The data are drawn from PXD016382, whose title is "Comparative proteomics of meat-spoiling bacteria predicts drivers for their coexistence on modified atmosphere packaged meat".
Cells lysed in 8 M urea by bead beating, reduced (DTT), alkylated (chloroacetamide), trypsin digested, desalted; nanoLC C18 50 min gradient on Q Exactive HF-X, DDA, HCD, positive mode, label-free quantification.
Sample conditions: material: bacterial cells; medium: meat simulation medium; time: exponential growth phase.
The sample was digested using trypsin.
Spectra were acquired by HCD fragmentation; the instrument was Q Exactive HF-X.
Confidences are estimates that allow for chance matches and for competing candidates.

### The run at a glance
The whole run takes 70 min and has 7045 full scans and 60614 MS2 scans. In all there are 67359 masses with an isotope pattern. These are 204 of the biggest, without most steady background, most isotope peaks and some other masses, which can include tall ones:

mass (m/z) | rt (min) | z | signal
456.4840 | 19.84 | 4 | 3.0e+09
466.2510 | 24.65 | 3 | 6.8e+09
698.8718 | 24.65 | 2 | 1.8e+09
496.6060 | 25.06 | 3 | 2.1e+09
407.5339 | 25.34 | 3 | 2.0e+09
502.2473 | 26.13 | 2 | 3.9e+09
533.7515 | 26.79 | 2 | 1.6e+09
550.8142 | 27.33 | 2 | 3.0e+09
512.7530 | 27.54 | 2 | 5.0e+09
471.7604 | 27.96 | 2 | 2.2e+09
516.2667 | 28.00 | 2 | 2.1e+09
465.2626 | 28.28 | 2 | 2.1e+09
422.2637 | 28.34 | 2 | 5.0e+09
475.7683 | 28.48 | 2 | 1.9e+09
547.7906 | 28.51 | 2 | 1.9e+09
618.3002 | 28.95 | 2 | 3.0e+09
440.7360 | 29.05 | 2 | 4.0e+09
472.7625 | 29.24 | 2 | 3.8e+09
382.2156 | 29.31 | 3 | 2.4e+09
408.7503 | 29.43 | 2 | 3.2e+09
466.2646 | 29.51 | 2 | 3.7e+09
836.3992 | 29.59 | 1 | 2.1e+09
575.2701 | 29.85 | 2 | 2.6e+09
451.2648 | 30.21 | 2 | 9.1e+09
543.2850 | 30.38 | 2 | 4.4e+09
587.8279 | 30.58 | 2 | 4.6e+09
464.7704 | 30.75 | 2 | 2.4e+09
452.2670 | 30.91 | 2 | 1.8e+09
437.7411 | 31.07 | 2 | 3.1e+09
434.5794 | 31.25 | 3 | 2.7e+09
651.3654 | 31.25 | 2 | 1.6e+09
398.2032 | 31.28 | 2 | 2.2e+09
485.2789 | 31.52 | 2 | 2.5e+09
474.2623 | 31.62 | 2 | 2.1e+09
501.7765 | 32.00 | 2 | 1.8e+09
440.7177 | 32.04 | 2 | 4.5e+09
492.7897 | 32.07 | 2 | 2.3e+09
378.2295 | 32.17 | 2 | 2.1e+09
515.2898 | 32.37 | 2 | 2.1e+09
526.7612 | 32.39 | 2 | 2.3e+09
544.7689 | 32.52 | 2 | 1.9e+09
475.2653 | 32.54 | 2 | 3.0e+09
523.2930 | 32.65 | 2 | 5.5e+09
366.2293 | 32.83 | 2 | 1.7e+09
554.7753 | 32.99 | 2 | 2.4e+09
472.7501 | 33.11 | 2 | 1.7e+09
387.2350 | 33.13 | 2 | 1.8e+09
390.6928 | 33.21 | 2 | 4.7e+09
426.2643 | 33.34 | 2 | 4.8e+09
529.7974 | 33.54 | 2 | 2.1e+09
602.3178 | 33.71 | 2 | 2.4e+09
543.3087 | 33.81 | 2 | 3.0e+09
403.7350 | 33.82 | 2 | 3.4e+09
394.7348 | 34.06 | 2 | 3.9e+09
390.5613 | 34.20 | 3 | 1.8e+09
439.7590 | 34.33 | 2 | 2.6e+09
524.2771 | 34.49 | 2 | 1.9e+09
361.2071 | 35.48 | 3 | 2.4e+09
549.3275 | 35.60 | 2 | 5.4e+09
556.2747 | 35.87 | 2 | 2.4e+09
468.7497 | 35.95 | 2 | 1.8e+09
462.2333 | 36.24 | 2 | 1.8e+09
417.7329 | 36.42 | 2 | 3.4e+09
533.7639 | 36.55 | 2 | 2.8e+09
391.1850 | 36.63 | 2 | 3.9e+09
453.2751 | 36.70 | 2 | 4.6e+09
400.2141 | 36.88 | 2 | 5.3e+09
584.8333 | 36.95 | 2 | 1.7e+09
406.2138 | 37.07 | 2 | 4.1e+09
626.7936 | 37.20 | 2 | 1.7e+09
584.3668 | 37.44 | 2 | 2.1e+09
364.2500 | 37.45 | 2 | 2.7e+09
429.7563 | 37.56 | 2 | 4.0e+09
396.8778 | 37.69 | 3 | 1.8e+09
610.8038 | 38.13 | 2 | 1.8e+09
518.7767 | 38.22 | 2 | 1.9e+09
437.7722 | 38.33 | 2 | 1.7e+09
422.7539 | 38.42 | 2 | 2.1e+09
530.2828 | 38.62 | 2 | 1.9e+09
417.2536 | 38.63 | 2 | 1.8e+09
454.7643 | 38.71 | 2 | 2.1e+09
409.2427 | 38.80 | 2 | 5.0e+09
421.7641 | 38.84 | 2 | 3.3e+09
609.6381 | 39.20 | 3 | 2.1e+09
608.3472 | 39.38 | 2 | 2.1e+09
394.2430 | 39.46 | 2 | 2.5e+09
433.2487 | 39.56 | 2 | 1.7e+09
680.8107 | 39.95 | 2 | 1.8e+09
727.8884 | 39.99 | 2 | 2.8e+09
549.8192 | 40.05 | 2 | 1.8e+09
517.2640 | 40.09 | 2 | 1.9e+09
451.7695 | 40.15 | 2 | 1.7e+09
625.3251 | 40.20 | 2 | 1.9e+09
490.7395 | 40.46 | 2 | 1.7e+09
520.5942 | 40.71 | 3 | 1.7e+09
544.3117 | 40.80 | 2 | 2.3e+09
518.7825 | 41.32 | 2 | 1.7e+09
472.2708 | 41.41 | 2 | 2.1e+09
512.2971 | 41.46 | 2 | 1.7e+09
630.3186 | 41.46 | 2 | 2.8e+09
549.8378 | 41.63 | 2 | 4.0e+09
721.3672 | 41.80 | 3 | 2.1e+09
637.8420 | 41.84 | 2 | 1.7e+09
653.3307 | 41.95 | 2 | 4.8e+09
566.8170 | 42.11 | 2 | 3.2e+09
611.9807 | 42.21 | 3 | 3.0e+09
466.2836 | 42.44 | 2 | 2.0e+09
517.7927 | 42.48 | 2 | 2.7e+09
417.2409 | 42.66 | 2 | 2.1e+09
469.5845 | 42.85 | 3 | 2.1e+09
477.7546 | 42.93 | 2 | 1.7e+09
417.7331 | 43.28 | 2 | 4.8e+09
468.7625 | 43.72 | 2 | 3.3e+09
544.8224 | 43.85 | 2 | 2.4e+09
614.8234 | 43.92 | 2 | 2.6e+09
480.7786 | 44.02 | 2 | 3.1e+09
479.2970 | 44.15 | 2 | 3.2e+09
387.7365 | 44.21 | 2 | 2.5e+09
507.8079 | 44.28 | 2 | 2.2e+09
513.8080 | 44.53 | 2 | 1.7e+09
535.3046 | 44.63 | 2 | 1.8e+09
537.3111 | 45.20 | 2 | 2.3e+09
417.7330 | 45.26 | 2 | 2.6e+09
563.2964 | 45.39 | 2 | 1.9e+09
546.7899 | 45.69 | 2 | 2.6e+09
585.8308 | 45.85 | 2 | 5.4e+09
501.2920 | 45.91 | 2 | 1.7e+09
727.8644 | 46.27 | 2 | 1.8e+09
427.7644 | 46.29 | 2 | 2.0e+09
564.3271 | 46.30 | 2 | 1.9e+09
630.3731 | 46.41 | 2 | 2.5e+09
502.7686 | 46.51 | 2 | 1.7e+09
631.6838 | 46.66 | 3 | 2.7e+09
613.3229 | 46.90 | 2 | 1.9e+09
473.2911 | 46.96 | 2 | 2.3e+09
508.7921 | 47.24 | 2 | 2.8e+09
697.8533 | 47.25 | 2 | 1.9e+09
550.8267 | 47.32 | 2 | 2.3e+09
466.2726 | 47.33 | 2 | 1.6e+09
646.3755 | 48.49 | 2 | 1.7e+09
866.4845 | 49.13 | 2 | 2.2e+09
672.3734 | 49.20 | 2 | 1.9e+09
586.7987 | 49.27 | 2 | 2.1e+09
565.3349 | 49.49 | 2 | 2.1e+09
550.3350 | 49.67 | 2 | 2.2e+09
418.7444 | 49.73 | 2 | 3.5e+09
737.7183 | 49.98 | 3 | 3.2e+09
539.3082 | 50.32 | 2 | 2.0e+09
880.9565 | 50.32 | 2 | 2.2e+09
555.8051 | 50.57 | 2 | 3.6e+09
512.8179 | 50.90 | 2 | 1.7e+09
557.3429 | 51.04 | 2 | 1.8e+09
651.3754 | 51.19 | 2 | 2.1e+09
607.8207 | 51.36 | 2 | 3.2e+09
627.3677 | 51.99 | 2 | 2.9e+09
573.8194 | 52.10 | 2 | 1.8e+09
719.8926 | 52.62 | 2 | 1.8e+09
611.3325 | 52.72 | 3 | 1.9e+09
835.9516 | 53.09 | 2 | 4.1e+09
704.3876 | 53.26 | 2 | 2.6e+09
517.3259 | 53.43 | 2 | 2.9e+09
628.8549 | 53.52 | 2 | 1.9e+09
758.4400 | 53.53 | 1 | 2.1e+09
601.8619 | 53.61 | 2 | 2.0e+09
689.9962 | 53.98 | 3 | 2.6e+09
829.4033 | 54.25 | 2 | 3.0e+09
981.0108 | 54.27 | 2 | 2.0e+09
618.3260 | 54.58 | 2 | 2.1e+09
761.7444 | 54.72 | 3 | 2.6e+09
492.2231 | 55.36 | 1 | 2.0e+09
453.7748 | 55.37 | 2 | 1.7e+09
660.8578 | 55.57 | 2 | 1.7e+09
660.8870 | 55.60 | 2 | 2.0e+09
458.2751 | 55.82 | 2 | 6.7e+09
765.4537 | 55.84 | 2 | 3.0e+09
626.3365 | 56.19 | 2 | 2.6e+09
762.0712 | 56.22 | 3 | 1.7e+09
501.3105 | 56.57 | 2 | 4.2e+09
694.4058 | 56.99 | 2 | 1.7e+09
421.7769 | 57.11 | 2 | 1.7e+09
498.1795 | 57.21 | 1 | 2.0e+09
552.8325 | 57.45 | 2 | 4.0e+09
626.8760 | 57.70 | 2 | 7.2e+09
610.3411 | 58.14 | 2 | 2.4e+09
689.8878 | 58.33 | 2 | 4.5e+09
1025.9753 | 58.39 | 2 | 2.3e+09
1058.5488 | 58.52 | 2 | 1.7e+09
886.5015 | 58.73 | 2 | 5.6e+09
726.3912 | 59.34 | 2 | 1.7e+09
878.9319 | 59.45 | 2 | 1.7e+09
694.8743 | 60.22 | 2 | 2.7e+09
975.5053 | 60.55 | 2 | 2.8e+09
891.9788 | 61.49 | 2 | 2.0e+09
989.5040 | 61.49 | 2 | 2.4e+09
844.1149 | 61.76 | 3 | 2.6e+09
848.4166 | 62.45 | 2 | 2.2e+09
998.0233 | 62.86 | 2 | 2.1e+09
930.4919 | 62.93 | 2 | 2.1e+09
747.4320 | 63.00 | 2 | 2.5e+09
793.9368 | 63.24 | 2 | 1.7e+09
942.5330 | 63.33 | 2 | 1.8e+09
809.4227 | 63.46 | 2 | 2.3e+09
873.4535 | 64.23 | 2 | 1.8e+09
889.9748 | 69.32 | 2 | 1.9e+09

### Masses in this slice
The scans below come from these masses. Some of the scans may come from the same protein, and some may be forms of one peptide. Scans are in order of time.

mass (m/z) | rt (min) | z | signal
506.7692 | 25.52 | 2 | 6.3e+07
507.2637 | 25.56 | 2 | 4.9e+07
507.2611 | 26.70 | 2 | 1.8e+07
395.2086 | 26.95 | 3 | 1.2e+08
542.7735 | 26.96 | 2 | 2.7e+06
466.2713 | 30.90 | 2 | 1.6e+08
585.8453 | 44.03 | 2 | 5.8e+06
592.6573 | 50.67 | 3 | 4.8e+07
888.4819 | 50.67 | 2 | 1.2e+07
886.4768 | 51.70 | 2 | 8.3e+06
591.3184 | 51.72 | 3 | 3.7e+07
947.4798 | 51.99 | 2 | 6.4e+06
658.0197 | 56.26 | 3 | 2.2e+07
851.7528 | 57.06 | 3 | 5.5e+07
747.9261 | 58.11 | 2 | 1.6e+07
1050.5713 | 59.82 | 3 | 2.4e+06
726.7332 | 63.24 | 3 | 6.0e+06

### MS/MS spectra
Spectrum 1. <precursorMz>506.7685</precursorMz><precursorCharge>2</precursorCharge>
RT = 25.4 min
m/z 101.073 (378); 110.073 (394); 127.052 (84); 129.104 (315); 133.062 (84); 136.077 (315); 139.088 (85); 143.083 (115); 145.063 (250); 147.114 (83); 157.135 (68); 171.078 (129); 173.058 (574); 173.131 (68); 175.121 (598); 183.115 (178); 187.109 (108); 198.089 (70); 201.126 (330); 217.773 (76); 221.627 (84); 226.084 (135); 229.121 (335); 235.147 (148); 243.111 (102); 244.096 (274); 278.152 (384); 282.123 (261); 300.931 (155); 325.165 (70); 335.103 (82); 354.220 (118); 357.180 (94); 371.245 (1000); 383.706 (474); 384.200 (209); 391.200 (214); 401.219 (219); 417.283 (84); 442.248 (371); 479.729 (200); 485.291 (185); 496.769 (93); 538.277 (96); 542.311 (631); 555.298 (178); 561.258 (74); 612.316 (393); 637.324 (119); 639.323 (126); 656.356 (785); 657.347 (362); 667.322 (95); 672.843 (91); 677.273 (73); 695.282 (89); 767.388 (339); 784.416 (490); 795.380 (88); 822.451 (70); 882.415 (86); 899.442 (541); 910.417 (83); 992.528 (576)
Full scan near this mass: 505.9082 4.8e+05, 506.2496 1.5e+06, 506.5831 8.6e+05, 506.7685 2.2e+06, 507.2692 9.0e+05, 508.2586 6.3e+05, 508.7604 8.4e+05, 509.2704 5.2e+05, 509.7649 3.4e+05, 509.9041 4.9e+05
Peak assignments: imm. Q 101.073, y1 175.121, a2 201.126, b2 229.121, y3-NH3 354.220, b3 357.180, y3 371.245, y7-NH3 2+ 384.200, y4 485.291, y5 542.311, y6-NH3 639.323, y6 656.356, y7-NH3 767.388, y7 784.416, y8-NH3 882.415, y8 899.442
Peptide matches:
  LDQNGNPVR [99%]

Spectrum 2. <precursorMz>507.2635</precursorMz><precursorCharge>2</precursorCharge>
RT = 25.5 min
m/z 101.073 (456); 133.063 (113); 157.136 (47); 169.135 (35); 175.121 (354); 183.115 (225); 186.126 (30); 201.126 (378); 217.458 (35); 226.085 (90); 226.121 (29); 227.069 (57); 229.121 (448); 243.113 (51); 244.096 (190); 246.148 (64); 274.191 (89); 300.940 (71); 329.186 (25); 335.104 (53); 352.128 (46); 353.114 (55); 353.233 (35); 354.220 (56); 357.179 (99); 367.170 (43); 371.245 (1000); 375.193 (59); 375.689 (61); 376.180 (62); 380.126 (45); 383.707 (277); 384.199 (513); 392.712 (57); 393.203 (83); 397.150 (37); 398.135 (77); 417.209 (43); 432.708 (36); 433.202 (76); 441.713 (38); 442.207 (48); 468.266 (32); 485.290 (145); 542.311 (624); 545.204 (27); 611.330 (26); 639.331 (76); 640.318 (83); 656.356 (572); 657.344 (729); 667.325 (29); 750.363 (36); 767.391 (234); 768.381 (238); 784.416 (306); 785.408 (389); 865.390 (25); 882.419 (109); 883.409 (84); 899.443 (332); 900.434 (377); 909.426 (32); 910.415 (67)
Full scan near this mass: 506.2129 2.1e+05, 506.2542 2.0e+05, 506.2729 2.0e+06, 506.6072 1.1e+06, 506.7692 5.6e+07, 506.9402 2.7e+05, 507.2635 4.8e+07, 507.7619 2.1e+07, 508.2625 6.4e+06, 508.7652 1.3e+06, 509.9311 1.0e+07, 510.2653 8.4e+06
Compared with scan 1, the neutral mass is about 0.99 Da heavier. Recurring here: that scan's b2, b3, y1, y3, y4 and y5. Shifted by that mass: that scan's y6 to 657.344, y8 to 900.434.
Peak assignments: imm. Q 101.073, y1 175.121, a2 201.126, b2 229.121, internal DQ 244.096, y2 274.191, a3 329.186, y3-H2O 353.233, y3-NH3 354.220, b3 357.179, y3 371.245, y7 2+ 393.203, y8-H2O 2+ 441.713, y8-NH3 2+ 442.207, y4-NH3 468.266, y4 485.290, y5 542.311, y6-NH3 640.318, y6 657.344, y8-H2O 882.419, y8-NH3 883.409, y8 900.434
Peptide matches:
  LDQN(+0.98)GNPVR [98%]

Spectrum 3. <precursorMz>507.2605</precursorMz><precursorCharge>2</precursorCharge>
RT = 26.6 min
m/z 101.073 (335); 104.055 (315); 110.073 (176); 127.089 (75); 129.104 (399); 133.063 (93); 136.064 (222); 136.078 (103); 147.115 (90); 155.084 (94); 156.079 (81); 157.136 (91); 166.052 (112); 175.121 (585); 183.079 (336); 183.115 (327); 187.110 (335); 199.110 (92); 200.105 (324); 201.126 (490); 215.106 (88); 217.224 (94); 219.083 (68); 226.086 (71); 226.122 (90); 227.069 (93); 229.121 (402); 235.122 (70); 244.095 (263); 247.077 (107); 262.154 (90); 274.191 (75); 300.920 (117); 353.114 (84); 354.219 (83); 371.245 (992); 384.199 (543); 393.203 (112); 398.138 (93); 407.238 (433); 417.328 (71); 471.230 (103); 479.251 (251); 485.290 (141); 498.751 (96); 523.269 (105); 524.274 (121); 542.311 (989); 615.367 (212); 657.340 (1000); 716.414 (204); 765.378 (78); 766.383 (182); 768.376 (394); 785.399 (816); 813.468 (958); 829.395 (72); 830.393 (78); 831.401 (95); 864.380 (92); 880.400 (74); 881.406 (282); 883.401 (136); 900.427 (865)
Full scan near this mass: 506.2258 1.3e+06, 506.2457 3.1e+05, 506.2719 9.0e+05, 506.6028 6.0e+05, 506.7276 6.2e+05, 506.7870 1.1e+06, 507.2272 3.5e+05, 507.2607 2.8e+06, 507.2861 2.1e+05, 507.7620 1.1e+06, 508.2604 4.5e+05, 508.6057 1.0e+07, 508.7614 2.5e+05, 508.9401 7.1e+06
The same precursor as scan 2. Recurring here: scan 2's y1, y2, y3, y4, y5, y6, y7 2+ and y8.
Peak assignments: imm. Q 101.073, y1 175.121, a2 201.126, b2 229.121, internal DQ 244.095, y2 274.191, y3-NH3 354.219, y3 371.245, y7 2+ 393.203, y4 485.290, precursor-NH3 2+ 498.751, y5 542.311, y6 657.340, y7-NH3 768.376, y7 785.399, y8-NH3 883.401, y8 900.427
Peptide matches:
  LDQN(+0.98)GNPVR [99%]

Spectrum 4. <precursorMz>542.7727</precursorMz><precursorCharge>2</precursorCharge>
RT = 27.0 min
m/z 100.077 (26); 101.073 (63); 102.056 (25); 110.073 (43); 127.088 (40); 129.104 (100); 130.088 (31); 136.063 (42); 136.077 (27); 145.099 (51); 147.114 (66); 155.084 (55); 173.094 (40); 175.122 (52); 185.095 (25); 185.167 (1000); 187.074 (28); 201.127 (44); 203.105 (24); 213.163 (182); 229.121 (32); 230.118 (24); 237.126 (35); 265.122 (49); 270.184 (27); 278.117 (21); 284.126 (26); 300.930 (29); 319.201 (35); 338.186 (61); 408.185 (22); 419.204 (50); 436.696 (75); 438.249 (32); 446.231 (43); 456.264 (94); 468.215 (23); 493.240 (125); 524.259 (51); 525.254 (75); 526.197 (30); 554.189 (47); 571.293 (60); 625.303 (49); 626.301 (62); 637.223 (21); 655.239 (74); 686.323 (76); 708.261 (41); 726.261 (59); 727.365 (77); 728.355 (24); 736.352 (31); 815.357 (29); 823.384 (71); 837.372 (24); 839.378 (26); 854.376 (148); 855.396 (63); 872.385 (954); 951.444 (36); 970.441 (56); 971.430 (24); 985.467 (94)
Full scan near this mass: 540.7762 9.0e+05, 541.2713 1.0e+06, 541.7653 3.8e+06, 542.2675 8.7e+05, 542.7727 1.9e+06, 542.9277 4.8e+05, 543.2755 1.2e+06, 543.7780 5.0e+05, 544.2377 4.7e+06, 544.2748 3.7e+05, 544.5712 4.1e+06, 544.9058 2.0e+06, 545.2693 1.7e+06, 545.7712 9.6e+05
Peak assignments: imm. E 102.056, imm. H 110.073, y1-H2O 129.104, y1-NH3 130.088, internal TA-CO 145.099, y1 147.114, internal TA-H2O 155.084, internal TA 173.094, a2 185.167, internal GE 187.074, y2-NH3 201.127, b2 213.163, b3 270.184, y3 319.201, y7 2+ 408.185, y8 2+ 436.696, y4-H2O 438.249, y4 456.264, y9 2+ 493.240, y5 571.293, y6 686.323, y7 815.357, y8-H2O 854.376, y8 872.385, y9 985.467
Peptide matches:
  VIGEDDHTAK [99%]

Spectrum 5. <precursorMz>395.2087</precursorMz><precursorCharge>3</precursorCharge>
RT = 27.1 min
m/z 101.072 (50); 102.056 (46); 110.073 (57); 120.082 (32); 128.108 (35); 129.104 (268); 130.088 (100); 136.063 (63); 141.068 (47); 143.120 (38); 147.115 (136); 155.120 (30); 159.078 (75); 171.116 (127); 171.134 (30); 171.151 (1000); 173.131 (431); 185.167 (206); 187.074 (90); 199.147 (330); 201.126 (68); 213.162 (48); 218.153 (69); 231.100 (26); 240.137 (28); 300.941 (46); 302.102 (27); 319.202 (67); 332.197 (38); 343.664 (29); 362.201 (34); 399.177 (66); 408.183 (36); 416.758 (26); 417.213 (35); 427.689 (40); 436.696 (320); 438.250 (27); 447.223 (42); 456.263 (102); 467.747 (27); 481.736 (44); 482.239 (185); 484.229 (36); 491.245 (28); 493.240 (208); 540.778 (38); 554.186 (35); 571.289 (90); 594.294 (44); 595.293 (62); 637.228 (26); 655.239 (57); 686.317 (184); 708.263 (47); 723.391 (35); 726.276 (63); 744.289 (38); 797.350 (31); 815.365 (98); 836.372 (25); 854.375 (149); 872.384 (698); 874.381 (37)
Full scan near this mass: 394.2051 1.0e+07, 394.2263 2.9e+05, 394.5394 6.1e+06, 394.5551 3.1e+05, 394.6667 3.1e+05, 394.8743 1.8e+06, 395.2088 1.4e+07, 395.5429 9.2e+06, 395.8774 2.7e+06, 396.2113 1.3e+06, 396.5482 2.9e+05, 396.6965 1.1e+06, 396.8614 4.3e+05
Compared with scan 4, the neutral mass is about 99.07 Da heavier. The peaks in common include that scan's y4, y5, y6, y7, y7 2+, y8, y8 2+ and y9 2+.
Peak assignments: imm. E 102.056, imm. H 110.073, y1-H2O 129.104, y1-NH3 130.088, internal IG-CO 143.120, y1 147.115, internal GE-CO 159.078, internal IG 171.116, a2 171.151, internal VI-CO 185.167, internal GE 187.074, b2 199.147, y2-NH3 201.126, internal VI 213.162, y2 218.153, internal GED 302.102, y3 319.202, y6 2+ 343.664, y7-H2O 2+ 399.177, y7 2+ 408.183, y8-H2O 2+ 427.689, y8 2+ 436.696, y4-H2O 438.250, y4 456.263, y9-H2O 2+ 484.229, y9 2+ 493.240, y5 571.289, y6 686.317, y7-H2O 797.350, y7 815.365, y8-H2O 854.375, y8 872.384
Peptide matches:
  VVIGEDDHTAK [99%]

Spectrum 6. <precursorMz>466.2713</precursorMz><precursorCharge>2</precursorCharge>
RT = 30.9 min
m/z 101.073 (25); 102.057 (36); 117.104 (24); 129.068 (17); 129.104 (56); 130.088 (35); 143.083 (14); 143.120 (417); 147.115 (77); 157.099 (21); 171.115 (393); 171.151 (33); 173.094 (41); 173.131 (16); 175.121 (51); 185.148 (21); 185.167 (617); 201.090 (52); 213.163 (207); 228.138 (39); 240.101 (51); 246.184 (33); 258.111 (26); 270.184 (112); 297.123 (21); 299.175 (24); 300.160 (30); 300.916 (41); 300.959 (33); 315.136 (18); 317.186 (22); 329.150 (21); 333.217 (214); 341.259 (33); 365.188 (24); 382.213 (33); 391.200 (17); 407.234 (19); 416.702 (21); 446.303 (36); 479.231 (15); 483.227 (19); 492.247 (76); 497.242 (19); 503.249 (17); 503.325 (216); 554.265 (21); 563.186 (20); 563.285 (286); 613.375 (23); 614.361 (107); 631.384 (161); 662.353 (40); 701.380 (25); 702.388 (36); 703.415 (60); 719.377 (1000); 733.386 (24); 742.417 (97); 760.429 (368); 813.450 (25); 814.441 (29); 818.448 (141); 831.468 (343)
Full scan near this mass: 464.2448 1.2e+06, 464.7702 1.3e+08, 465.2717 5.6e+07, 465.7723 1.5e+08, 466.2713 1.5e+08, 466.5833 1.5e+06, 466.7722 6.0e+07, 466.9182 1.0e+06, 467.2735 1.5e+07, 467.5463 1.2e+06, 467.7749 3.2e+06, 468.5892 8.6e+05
Peak assignments: imm. E 102.057, internal VG-CO 129.104, internal VG 157.099, internal AT 173.094, y1 175.121, a2 185.167, b2 213.163, internal GVA 228.138, b3 270.184, y3 391.200, y4 492.247, y5 563.285, y6 662.353, y7 719.377, y8 818.448
Peptide matches:
  IVGVATSER [99%]
Probably co-isolated: VAEQGISVK (2+), giving y1 147.115, b2 171.115, y2 246.184, b3 300.160, y3 333.217, y4 446.303, y5 503.325, y6 631.384, y7 760.429, y8 831.468

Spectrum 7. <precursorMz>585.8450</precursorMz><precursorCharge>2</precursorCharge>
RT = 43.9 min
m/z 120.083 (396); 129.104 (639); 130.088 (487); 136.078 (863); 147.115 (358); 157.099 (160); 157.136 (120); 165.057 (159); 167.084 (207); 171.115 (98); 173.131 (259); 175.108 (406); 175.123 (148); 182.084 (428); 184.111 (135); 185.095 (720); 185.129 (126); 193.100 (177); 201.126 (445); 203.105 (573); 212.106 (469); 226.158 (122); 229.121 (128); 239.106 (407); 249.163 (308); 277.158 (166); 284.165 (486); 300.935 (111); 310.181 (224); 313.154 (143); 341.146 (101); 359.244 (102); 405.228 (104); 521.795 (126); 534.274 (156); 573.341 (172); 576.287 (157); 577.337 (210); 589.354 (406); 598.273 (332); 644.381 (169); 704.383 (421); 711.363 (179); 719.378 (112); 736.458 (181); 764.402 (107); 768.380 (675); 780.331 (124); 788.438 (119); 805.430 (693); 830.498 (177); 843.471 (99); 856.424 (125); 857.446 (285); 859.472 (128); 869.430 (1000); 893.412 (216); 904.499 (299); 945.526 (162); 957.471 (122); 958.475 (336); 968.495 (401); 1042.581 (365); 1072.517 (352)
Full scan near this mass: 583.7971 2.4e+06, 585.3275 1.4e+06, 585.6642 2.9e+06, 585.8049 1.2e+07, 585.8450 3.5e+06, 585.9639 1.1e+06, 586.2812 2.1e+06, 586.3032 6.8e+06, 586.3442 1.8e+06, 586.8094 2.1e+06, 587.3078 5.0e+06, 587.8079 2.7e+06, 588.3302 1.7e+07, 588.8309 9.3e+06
Peak assignments: imm. F 120.083, y1 175.123, b2 226.158, y9 2+ 521.795, y5 589.354, b7-NH3 719.378, y7 830.498, y8 945.526, y9 1042.581
Peptide matches:
  KPDQIPGIFR [90%]

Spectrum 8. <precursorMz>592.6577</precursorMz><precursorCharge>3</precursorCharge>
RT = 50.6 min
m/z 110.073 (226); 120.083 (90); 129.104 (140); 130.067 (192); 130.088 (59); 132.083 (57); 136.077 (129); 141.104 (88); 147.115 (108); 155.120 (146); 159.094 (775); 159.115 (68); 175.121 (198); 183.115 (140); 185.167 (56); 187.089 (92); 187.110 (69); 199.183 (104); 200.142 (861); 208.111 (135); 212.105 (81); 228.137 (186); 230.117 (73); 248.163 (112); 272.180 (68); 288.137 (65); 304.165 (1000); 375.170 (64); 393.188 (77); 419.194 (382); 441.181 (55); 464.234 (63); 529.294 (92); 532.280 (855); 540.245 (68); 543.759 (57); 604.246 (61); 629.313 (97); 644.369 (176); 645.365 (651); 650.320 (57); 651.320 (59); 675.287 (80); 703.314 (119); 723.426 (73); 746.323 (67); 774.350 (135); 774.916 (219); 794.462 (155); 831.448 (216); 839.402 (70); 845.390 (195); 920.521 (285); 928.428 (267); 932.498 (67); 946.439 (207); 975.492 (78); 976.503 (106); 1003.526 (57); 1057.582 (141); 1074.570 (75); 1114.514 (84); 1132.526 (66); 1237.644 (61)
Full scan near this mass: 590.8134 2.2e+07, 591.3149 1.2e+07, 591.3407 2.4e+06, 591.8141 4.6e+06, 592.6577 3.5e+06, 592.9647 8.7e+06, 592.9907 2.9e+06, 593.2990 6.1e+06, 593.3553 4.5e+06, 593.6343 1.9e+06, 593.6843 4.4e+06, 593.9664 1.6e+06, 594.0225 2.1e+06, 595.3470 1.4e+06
Peak assignments: imm. H 110.073, imm. F 120.083, y1-H2O 129.104, y1-NH3 130.088, imm. Y 136.077, y1 147.115, a2 200.142, internal GAT-H2O 212.105, b2 228.137, internal GAT 230.117, y2 248.163, y9 2+ 529.294, y14 2+ 774.916, y8 920.521, y9 1057.582
Peptide matches:
  NIGATYVHPDVTFLTK [90%]

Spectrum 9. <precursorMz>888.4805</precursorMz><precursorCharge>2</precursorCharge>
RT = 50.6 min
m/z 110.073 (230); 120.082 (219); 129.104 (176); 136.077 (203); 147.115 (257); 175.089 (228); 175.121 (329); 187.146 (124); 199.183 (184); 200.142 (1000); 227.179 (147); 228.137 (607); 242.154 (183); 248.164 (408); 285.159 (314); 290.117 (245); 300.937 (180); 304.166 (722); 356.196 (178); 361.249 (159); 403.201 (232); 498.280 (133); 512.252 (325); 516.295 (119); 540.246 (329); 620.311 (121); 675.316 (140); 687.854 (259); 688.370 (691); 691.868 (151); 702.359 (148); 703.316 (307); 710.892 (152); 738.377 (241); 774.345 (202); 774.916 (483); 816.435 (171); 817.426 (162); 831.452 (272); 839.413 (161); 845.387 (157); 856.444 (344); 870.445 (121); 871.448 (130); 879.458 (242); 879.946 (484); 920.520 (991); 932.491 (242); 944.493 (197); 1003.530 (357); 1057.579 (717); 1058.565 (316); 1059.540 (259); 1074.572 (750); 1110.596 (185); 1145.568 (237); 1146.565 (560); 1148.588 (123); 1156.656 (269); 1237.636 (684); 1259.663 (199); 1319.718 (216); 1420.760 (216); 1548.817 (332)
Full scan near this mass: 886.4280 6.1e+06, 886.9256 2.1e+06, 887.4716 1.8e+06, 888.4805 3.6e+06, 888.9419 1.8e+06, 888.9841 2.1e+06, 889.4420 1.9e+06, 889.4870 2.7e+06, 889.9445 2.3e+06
Same neutral mass as scan 8, in a different charge state and at about the same time. Recurring here: scan 8's b2, y1, y2, y8, y9 and y14 2+.
Peak assignments: imm. H 110.073, imm. F 120.082, y1-H2O 129.104, imm. Y 136.077, y1 147.115, a2 200.142, b2 228.137, internal IGA 242.154, y2 248.164, b3 285.159, b4 356.196, y3 361.249, b6 620.311, b7-NH3 702.359, y12 2+ 710.892, y14 2+ 774.916, y15 2+ 831.452, b8-NH3 839.413, b8 856.444, y8 920.520, y9 1057.579, y10 1156.656, y11 1319.718, y12 1420.760, y14 1548.817
Peptide matches:
  NIGATYVHPDVTFLTK [99%]
Probably co-isolated: VSDTHYAATWLLDER (2+), giving y1 175.121, y2 304.166, b5 540.246, b6 703.316, b8 845.387, y7 932.491, y8 1003.530, y9 1074.572, y10 1237.636

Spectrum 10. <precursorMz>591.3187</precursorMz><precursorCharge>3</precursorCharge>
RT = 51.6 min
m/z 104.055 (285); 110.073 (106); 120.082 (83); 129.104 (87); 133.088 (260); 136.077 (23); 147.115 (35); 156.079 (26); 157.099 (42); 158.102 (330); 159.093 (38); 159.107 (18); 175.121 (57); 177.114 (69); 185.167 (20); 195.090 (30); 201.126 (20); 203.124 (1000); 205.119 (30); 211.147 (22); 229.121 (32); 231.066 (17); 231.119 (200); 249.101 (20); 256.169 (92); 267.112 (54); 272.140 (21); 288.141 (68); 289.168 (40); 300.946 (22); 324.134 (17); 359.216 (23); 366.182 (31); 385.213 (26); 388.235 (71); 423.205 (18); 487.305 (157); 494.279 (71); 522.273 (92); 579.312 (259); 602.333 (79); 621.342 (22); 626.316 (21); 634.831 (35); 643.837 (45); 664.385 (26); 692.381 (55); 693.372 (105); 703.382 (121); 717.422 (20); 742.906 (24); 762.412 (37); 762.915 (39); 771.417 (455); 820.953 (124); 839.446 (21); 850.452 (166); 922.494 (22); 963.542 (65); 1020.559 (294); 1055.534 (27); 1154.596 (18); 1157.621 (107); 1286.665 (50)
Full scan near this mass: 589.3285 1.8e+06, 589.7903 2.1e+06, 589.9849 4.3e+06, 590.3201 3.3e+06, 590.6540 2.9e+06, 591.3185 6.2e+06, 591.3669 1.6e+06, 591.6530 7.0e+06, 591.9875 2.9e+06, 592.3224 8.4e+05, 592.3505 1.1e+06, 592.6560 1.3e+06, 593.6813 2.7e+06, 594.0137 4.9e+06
Peak assignments: imm. M 104.055, imm. H 110.073, imm. F 120.082, internal VG-CO 129.104, internal VG 157.099, y1 175.121, internal HG 195.090, internal VE-CO 201.126, a2 203.124, internal VE 229.121, b2 231.119, internal EH-H2O 249.101, internal VGV 256.169, internal EH 267.112, y2-NH3 272.140, b3 288.141, y2 289.168, internal EHG 324.134, internal VEH 366.182, internal GVVE 385.213, y3 388.235, internal VEHG 423.205, y4 487.305, y10 2+ 579.312, y5 602.333, y11-H2O 2+ 634.831, y11 2+ 643.837, y12 2+ 693.372, y6 703.382, y13 2+ 742.906, y14-H2O 2+ 762.412, y14-H2O 2+ M+1 762.915, y14 2+ 771.417, y15 2+ 820.953, y7 850.452, b9 922.494, y8 963.542, y9 1020.559, y10 1157.621, y11 1286.665
Peptide matches:
  MVGVVEHGLFTDVVNR [99%]

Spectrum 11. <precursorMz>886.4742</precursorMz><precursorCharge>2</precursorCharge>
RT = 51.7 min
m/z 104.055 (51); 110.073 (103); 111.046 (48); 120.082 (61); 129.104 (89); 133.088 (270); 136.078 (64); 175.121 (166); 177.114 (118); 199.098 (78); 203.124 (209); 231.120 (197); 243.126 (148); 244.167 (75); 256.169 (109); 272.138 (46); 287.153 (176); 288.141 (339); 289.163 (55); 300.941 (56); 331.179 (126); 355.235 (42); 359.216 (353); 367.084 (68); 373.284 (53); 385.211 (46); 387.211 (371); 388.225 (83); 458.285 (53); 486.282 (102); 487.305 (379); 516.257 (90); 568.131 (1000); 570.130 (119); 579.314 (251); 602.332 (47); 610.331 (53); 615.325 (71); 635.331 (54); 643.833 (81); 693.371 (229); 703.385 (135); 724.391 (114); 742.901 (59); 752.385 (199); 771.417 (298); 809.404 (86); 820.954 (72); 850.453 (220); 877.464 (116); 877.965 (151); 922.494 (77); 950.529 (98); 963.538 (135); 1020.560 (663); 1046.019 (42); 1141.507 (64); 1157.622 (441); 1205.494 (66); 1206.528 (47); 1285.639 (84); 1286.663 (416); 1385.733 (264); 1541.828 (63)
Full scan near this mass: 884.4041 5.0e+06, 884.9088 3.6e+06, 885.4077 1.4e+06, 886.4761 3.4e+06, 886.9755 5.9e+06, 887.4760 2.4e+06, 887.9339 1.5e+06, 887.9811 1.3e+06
Same neutral mass as scan 10, at another charge and at about the same time. Shared peaks include scan 10's y10, y10 2+, y11, y11 2+, y12 2+, y13 2+, y14 2+ and y15 2+.
Peak assignments: imm. M 104.055, imm. H 110.073, imm. F 120.082, y1 175.121, a2 203.124, b2 231.120, internal VGV 256.169, y2-NH3 272.138, b3 288.141, y2 289.163, a4 359.216, internal GVVE 385.211, b4 387.211, a5 458.285, b5 486.282, y4 487.305, y10 2+ 579.314, y5 602.332, b6 615.325, y11 2+ 643.833, y12 2+ 693.371, y6 703.385, a7 724.391, y13 2+ 742.901, b7 752.385, y14 2+ 771.417, b8 809.404, y15 2+ 820.954, y7 850.453, precursor-H2O 2+ 877.464, precursor-NH3 2+ 877.965, b9 922.494, y8 963.538, y9 1020.560, y10 1157.622, b12 1285.639, y11 1286.663, y12 1385.733, y14 1541.828
Peptide matches:
  MVGVVEHGLFTDVVNR [99%]

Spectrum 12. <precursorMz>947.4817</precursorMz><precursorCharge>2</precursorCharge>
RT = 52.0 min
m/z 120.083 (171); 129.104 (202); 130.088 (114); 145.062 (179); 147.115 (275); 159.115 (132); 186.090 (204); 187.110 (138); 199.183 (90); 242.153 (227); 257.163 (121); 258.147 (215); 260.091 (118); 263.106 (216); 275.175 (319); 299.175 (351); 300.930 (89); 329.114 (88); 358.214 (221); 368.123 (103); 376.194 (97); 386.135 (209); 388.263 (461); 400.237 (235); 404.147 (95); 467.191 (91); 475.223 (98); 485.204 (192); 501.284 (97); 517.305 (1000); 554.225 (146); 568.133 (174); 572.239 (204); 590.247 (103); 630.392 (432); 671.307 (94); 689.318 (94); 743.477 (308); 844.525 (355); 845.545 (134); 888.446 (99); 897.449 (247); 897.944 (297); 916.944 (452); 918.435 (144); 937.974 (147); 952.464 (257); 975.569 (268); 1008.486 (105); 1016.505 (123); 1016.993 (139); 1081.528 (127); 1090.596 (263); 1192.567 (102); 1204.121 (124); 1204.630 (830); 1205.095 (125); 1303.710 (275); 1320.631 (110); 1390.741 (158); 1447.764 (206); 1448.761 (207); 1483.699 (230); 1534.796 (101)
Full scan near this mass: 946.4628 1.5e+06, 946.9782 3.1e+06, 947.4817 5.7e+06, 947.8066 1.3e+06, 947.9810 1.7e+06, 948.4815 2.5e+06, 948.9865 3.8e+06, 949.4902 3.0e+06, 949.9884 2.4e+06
Peak assignments: y1-H2O 129.104, y1-NH3 130.088, internal GS 145.062, y1 147.115, a2 159.115, b2 187.110, internal LQ 242.153, y2-H2O 257.163, y2-NH3 258.147, internal SN(+0.98)G 260.091, y2 275.175, y3 388.263, b6-H2O 485.204, y4 517.305, b7-H2O 572.239, b7 590.247, y5 630.392, b8-H2O 671.307, b8 689.318, y6 743.477, y7 844.525, y17-H2O 2+ 888.446, y17 2+ 897.449, y17 2+ M+1 897.944, precursor-H2O 2+ 937.974, y8 975.569, y9 1090.596, y10 1204.630, y11 1303.710, y12 1390.741, y13 1447.764, y13 M+1 1448.761, y14 1534.796
Peptide matches:
  VSN(+0.98)GSGSVNDMTLIELQK as its M+1 isotope [90%]

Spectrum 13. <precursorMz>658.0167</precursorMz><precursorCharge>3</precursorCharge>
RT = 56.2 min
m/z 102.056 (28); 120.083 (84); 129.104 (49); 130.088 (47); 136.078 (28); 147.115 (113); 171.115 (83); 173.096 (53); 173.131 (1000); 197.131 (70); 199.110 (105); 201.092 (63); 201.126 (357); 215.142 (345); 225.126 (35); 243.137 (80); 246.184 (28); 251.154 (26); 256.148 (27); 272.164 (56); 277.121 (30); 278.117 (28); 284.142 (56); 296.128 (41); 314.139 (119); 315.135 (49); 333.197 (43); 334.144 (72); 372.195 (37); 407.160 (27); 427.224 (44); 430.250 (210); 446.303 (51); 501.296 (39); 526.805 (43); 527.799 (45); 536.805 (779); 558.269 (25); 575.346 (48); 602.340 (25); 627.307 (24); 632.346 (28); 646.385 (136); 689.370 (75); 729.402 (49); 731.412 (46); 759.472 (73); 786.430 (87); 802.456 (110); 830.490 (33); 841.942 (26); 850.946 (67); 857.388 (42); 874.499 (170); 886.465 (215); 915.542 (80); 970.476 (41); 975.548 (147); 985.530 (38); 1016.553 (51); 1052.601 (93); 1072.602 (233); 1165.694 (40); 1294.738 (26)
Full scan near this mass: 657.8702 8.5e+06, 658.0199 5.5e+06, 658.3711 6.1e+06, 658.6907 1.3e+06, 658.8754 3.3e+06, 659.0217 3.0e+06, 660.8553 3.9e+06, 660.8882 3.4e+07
Peak assignments: imm. E 102.056, y1-H2O 129.104, y1-NH3 130.088, imm. Y 136.078, y1 147.115, internal TA 173.096, a2 173.131, b2 201.126, internal EL-CO 215.142, internal EL-H2O 225.126, internal EL 243.137, internal LH 251.154, internal PW-CO 256.148, b3 272.164, internal NY 278.117, internal PW 284.142, internal AEN 315.135, y2 333.197, internal ENY 407.160, y3 430.250, y9 2+ 526.805, y5 602.340, y6 689.370, y12 2+ 729.402, y13 2+ 786.430, y7 802.456, y14-H2O 2+ 841.942, y14 2+ 850.946, y15 2+ 886.465, y8 915.542, y9 1052.601, y10 1165.694, y11 1294.738
Peptide matches:
  SLAENYELHILSTAPWK [99%]

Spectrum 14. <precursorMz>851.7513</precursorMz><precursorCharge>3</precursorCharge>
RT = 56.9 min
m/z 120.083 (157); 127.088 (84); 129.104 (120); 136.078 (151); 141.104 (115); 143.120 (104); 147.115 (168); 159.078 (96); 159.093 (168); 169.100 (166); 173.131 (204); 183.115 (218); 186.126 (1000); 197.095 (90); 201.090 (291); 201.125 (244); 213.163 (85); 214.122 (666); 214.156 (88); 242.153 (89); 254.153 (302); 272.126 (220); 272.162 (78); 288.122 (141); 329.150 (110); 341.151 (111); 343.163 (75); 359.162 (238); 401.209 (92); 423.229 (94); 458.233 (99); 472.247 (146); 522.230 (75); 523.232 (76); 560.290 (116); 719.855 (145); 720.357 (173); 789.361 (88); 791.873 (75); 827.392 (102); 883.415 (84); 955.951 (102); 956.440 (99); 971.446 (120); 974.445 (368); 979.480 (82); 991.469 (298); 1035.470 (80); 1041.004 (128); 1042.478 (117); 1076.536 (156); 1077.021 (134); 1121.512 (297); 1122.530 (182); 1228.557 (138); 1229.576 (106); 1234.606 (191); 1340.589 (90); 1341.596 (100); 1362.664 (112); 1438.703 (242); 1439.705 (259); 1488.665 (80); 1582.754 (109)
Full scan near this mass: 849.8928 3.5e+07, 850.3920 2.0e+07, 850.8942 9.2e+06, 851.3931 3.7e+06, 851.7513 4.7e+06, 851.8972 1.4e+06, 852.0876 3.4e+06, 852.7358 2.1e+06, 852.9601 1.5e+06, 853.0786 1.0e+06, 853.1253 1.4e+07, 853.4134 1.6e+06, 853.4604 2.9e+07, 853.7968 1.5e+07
Peak assignments: imm. F 120.083, y1-H2O 129.104, imm. Y 136.078, y1 147.115, a2 173.131, b2-H2O 183.115, b2 201.125, internal AVA 242.153, b3-H2O 254.153, internal AEA 272.126, b3 272.162, internal SAE 288.122, internal AEQ 329.150, internal SAEA 359.162, b4 401.209, y3 423.229, b5 472.247, y4 560.290, y6 789.361, y13 2+ 791.873, y14 2+ 827.392, y16 2+ 955.951, y8-H2O 956.440, y8 974.445, y17 2+ 991.469, y18 2+ 1041.004, y9 1121.512, y10 1234.606, y11 1362.664, y13 1582.754
Peptide matches:
  LSAEAVAEQAGYQLFGQNDHFEK as its M+1 isotope [99%]

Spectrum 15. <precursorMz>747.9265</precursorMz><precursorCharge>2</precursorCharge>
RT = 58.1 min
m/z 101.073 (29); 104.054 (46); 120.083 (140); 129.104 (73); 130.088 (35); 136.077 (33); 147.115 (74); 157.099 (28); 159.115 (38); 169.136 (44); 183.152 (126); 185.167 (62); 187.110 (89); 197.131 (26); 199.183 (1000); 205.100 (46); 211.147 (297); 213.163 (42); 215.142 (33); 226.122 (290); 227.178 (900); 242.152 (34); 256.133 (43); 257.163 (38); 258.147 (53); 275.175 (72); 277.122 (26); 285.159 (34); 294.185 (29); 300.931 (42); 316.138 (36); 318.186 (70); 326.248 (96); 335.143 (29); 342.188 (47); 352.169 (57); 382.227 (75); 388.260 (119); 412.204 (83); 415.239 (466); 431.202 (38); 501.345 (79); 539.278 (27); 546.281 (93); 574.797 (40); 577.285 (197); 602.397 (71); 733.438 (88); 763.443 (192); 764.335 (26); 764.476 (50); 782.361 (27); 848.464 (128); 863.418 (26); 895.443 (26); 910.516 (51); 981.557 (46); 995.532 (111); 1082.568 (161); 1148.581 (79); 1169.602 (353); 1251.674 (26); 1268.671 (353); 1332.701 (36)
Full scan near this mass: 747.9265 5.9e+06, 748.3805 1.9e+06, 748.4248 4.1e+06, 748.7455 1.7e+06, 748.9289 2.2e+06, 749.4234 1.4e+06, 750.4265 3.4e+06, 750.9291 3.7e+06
Peak assignments: imm. Q 101.073, imm. M 104.054, imm. F 120.083, y1-H2O 129.104, y1-NH3 130.088, y1 147.115, internal VS-CO 159.115, internal IV-CO 185.167, internal VS 187.110, internal TL-H2O 197.131, a2 199.183, internal IV 213.163, internal TL 215.142, b2 227.178, internal LQ 242.152, y2-H2O 257.163, y2-NH3 258.147, y2 275.175, b3 326.248, y3 388.260, y4 501.345, y5 602.397, y6 733.438, y7 848.464, y8 995.532, y9 1082.568, y10 1169.602, y11 1268.671
Peptide matches:
  IIVSSFDMTLLQK [99%]
Probably co-isolated: GVQLINHGEEALAFPGTTLFK (3+), giving b2 157.099, b3 285.159, y2 294.185, y7 763.443, y8 910.516, y9 981.557, b11 1148.581, b13 1332.701

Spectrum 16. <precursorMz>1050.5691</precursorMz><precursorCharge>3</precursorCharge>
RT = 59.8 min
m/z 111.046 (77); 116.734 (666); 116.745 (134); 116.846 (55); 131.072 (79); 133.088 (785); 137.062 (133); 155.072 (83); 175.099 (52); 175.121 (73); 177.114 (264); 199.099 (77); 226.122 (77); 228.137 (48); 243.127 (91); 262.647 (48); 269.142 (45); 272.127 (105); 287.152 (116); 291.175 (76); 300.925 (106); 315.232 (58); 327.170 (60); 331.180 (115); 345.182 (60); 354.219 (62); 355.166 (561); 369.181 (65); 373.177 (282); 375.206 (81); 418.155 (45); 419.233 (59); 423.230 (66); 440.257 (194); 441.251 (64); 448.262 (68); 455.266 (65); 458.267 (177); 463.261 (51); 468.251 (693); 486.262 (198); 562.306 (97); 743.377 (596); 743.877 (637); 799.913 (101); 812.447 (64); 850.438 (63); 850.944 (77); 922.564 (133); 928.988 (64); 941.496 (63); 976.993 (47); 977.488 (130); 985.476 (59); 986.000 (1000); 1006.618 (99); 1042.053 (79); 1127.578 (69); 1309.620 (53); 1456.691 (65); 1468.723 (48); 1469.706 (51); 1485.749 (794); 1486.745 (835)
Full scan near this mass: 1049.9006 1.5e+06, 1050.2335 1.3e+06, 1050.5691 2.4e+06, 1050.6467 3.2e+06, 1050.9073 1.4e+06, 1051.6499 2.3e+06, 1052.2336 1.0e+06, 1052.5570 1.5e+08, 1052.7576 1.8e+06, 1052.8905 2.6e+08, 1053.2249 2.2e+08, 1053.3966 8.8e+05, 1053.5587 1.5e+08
Peak assignments: none
Peptide matches: unidentified

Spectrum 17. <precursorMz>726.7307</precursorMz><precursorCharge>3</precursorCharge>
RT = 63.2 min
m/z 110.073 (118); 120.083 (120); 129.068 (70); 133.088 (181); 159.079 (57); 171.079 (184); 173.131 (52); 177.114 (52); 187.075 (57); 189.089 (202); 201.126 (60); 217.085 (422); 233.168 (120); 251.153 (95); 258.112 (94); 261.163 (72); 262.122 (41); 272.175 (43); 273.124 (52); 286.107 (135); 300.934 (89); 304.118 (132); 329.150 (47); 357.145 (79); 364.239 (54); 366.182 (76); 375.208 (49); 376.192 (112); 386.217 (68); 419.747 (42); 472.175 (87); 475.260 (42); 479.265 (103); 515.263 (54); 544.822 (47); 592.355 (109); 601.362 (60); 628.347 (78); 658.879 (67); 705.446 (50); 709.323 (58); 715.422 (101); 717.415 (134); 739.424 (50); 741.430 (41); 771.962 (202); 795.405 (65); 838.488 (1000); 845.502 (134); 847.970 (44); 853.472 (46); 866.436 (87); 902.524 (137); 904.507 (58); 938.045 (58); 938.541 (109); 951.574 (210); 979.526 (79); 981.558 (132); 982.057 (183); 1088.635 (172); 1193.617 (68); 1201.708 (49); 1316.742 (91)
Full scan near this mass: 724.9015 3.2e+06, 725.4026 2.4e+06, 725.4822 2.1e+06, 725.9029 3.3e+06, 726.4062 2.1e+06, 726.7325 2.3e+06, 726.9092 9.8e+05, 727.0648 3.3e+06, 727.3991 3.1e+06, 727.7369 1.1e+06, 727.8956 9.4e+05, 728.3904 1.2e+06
Peak assignments: imm. H 110.073, imm. F 120.083, internal SA 159.079, a2 189.089, b2 217.085, internal FL-CO 233.168, internal LH 251.153, internal FL 261.163, internal NF 262.122, y2 272.175, internal SAN 273.124, b3-H2O 286.107, b3 304.118, b4-H2O 357.145, internal LHL 364.239, internal DLH 366.182, internal NFL 375.208, y3 386.217, y7 2+ 419.747, b5-NH3 472.175, internal IDLH 479.265, y4 515.263, y9 2+ 544.822, y10-H2O 2+ 592.355, y10 2+ 601.362, y5 628.347, y11 2+ 658.879, y12 2+ 715.422, y6 741.430, y13 2+ 771.962, y7 838.488, y14 2+ 845.502, y15 2+ 902.524, y16 2+ 938.045, y16 2+ M+1 938.541, y8 951.574, y17 2+ 981.558, y17 2+ M+1 982.057, y9 1088.635, y10 1201.708, y11 1316.742
Peptide matches:
  TDSANFLIDLHLPIIENPR [99%]

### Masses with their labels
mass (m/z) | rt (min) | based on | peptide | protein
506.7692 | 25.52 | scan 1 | LDQNGNPVR | rpiA
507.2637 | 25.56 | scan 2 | LDQN(+0.98)GNPVR | rpiA
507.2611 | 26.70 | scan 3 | LDQN(+0.98)GNPVR | rpiA
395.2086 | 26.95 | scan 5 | VVIGEDDHTAK | rpiA
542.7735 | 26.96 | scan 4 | VIGEDDHTAK | rpiA
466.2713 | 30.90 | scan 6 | IVGVATSER | rpiA
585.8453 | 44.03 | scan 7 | KPDQIPGIFR | 5'(3')-deoxyribonucleotidase (A0ABM9V2N8)
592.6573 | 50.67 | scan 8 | NIGATYVHPDVTFLTK | Glycerophosphoryl diester phosphodiesterase (A0A9Q3SWE1)
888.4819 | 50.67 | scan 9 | NIGATYVHPDVTFLTK | Glycerophosphoryl diester phosphodiesterase (A0A9Q3SWE1)
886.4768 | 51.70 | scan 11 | MVGVVEHGLFTDVVNR | rpiA
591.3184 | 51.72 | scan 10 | MVGVVEHGLFTDVVNR | rpiA
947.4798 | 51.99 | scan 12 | VSN(+0.98)GSGSVNDMTLIELQK as its M+1 isotope | Glycerophosphoryl diester phosphodiesterase (A0A9Q3SWE1)
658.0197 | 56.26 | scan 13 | SLAENYELHILSTAPWK | 5'(3')-deoxyribonucleotidase (A0ABM9V2N8)
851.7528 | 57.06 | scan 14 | LSAEAVAEQAGYQLFGQNDHFEK as its M+1 isotope | 5'(3')-deoxyribonucleotidase (A0ABM9V2N8)
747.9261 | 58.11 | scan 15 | IIVSSFDMTLLQK | Glycerophosphoryl diester phosphodiesterase (A0A9Q3SWE1)
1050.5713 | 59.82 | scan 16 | unassigned | -
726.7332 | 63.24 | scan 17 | TDSANFLIDLHLPIIENPR | rpiA

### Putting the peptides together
- Scans 1, 2, 3, 4, 5, 6, 10, 11 and 17: 6 peptides of Ribose-5-phosphate isomerase A (rpiA, A0A9Q3XSE7). These scans cover residues 50-58, 160-187 and 196-222 of its 227 residues.
- Scans 7, 13 and 14: 3 peptides of 5'(3')-deoxyribonucleotidase (C122C_0430, A0ABM9V2N8). These scans cover residues 34-43, 57-73 and 172-194 of its 198 residues.
- Scans 8, 9, 12 and 15: 3 peptides of Glycerophosphoryl diester phosphodiesterase (KIJ12_02620, A0A9Q3SWE1). These scans cover residues 55-72, 138-150 and 178-193 of its 238 residues.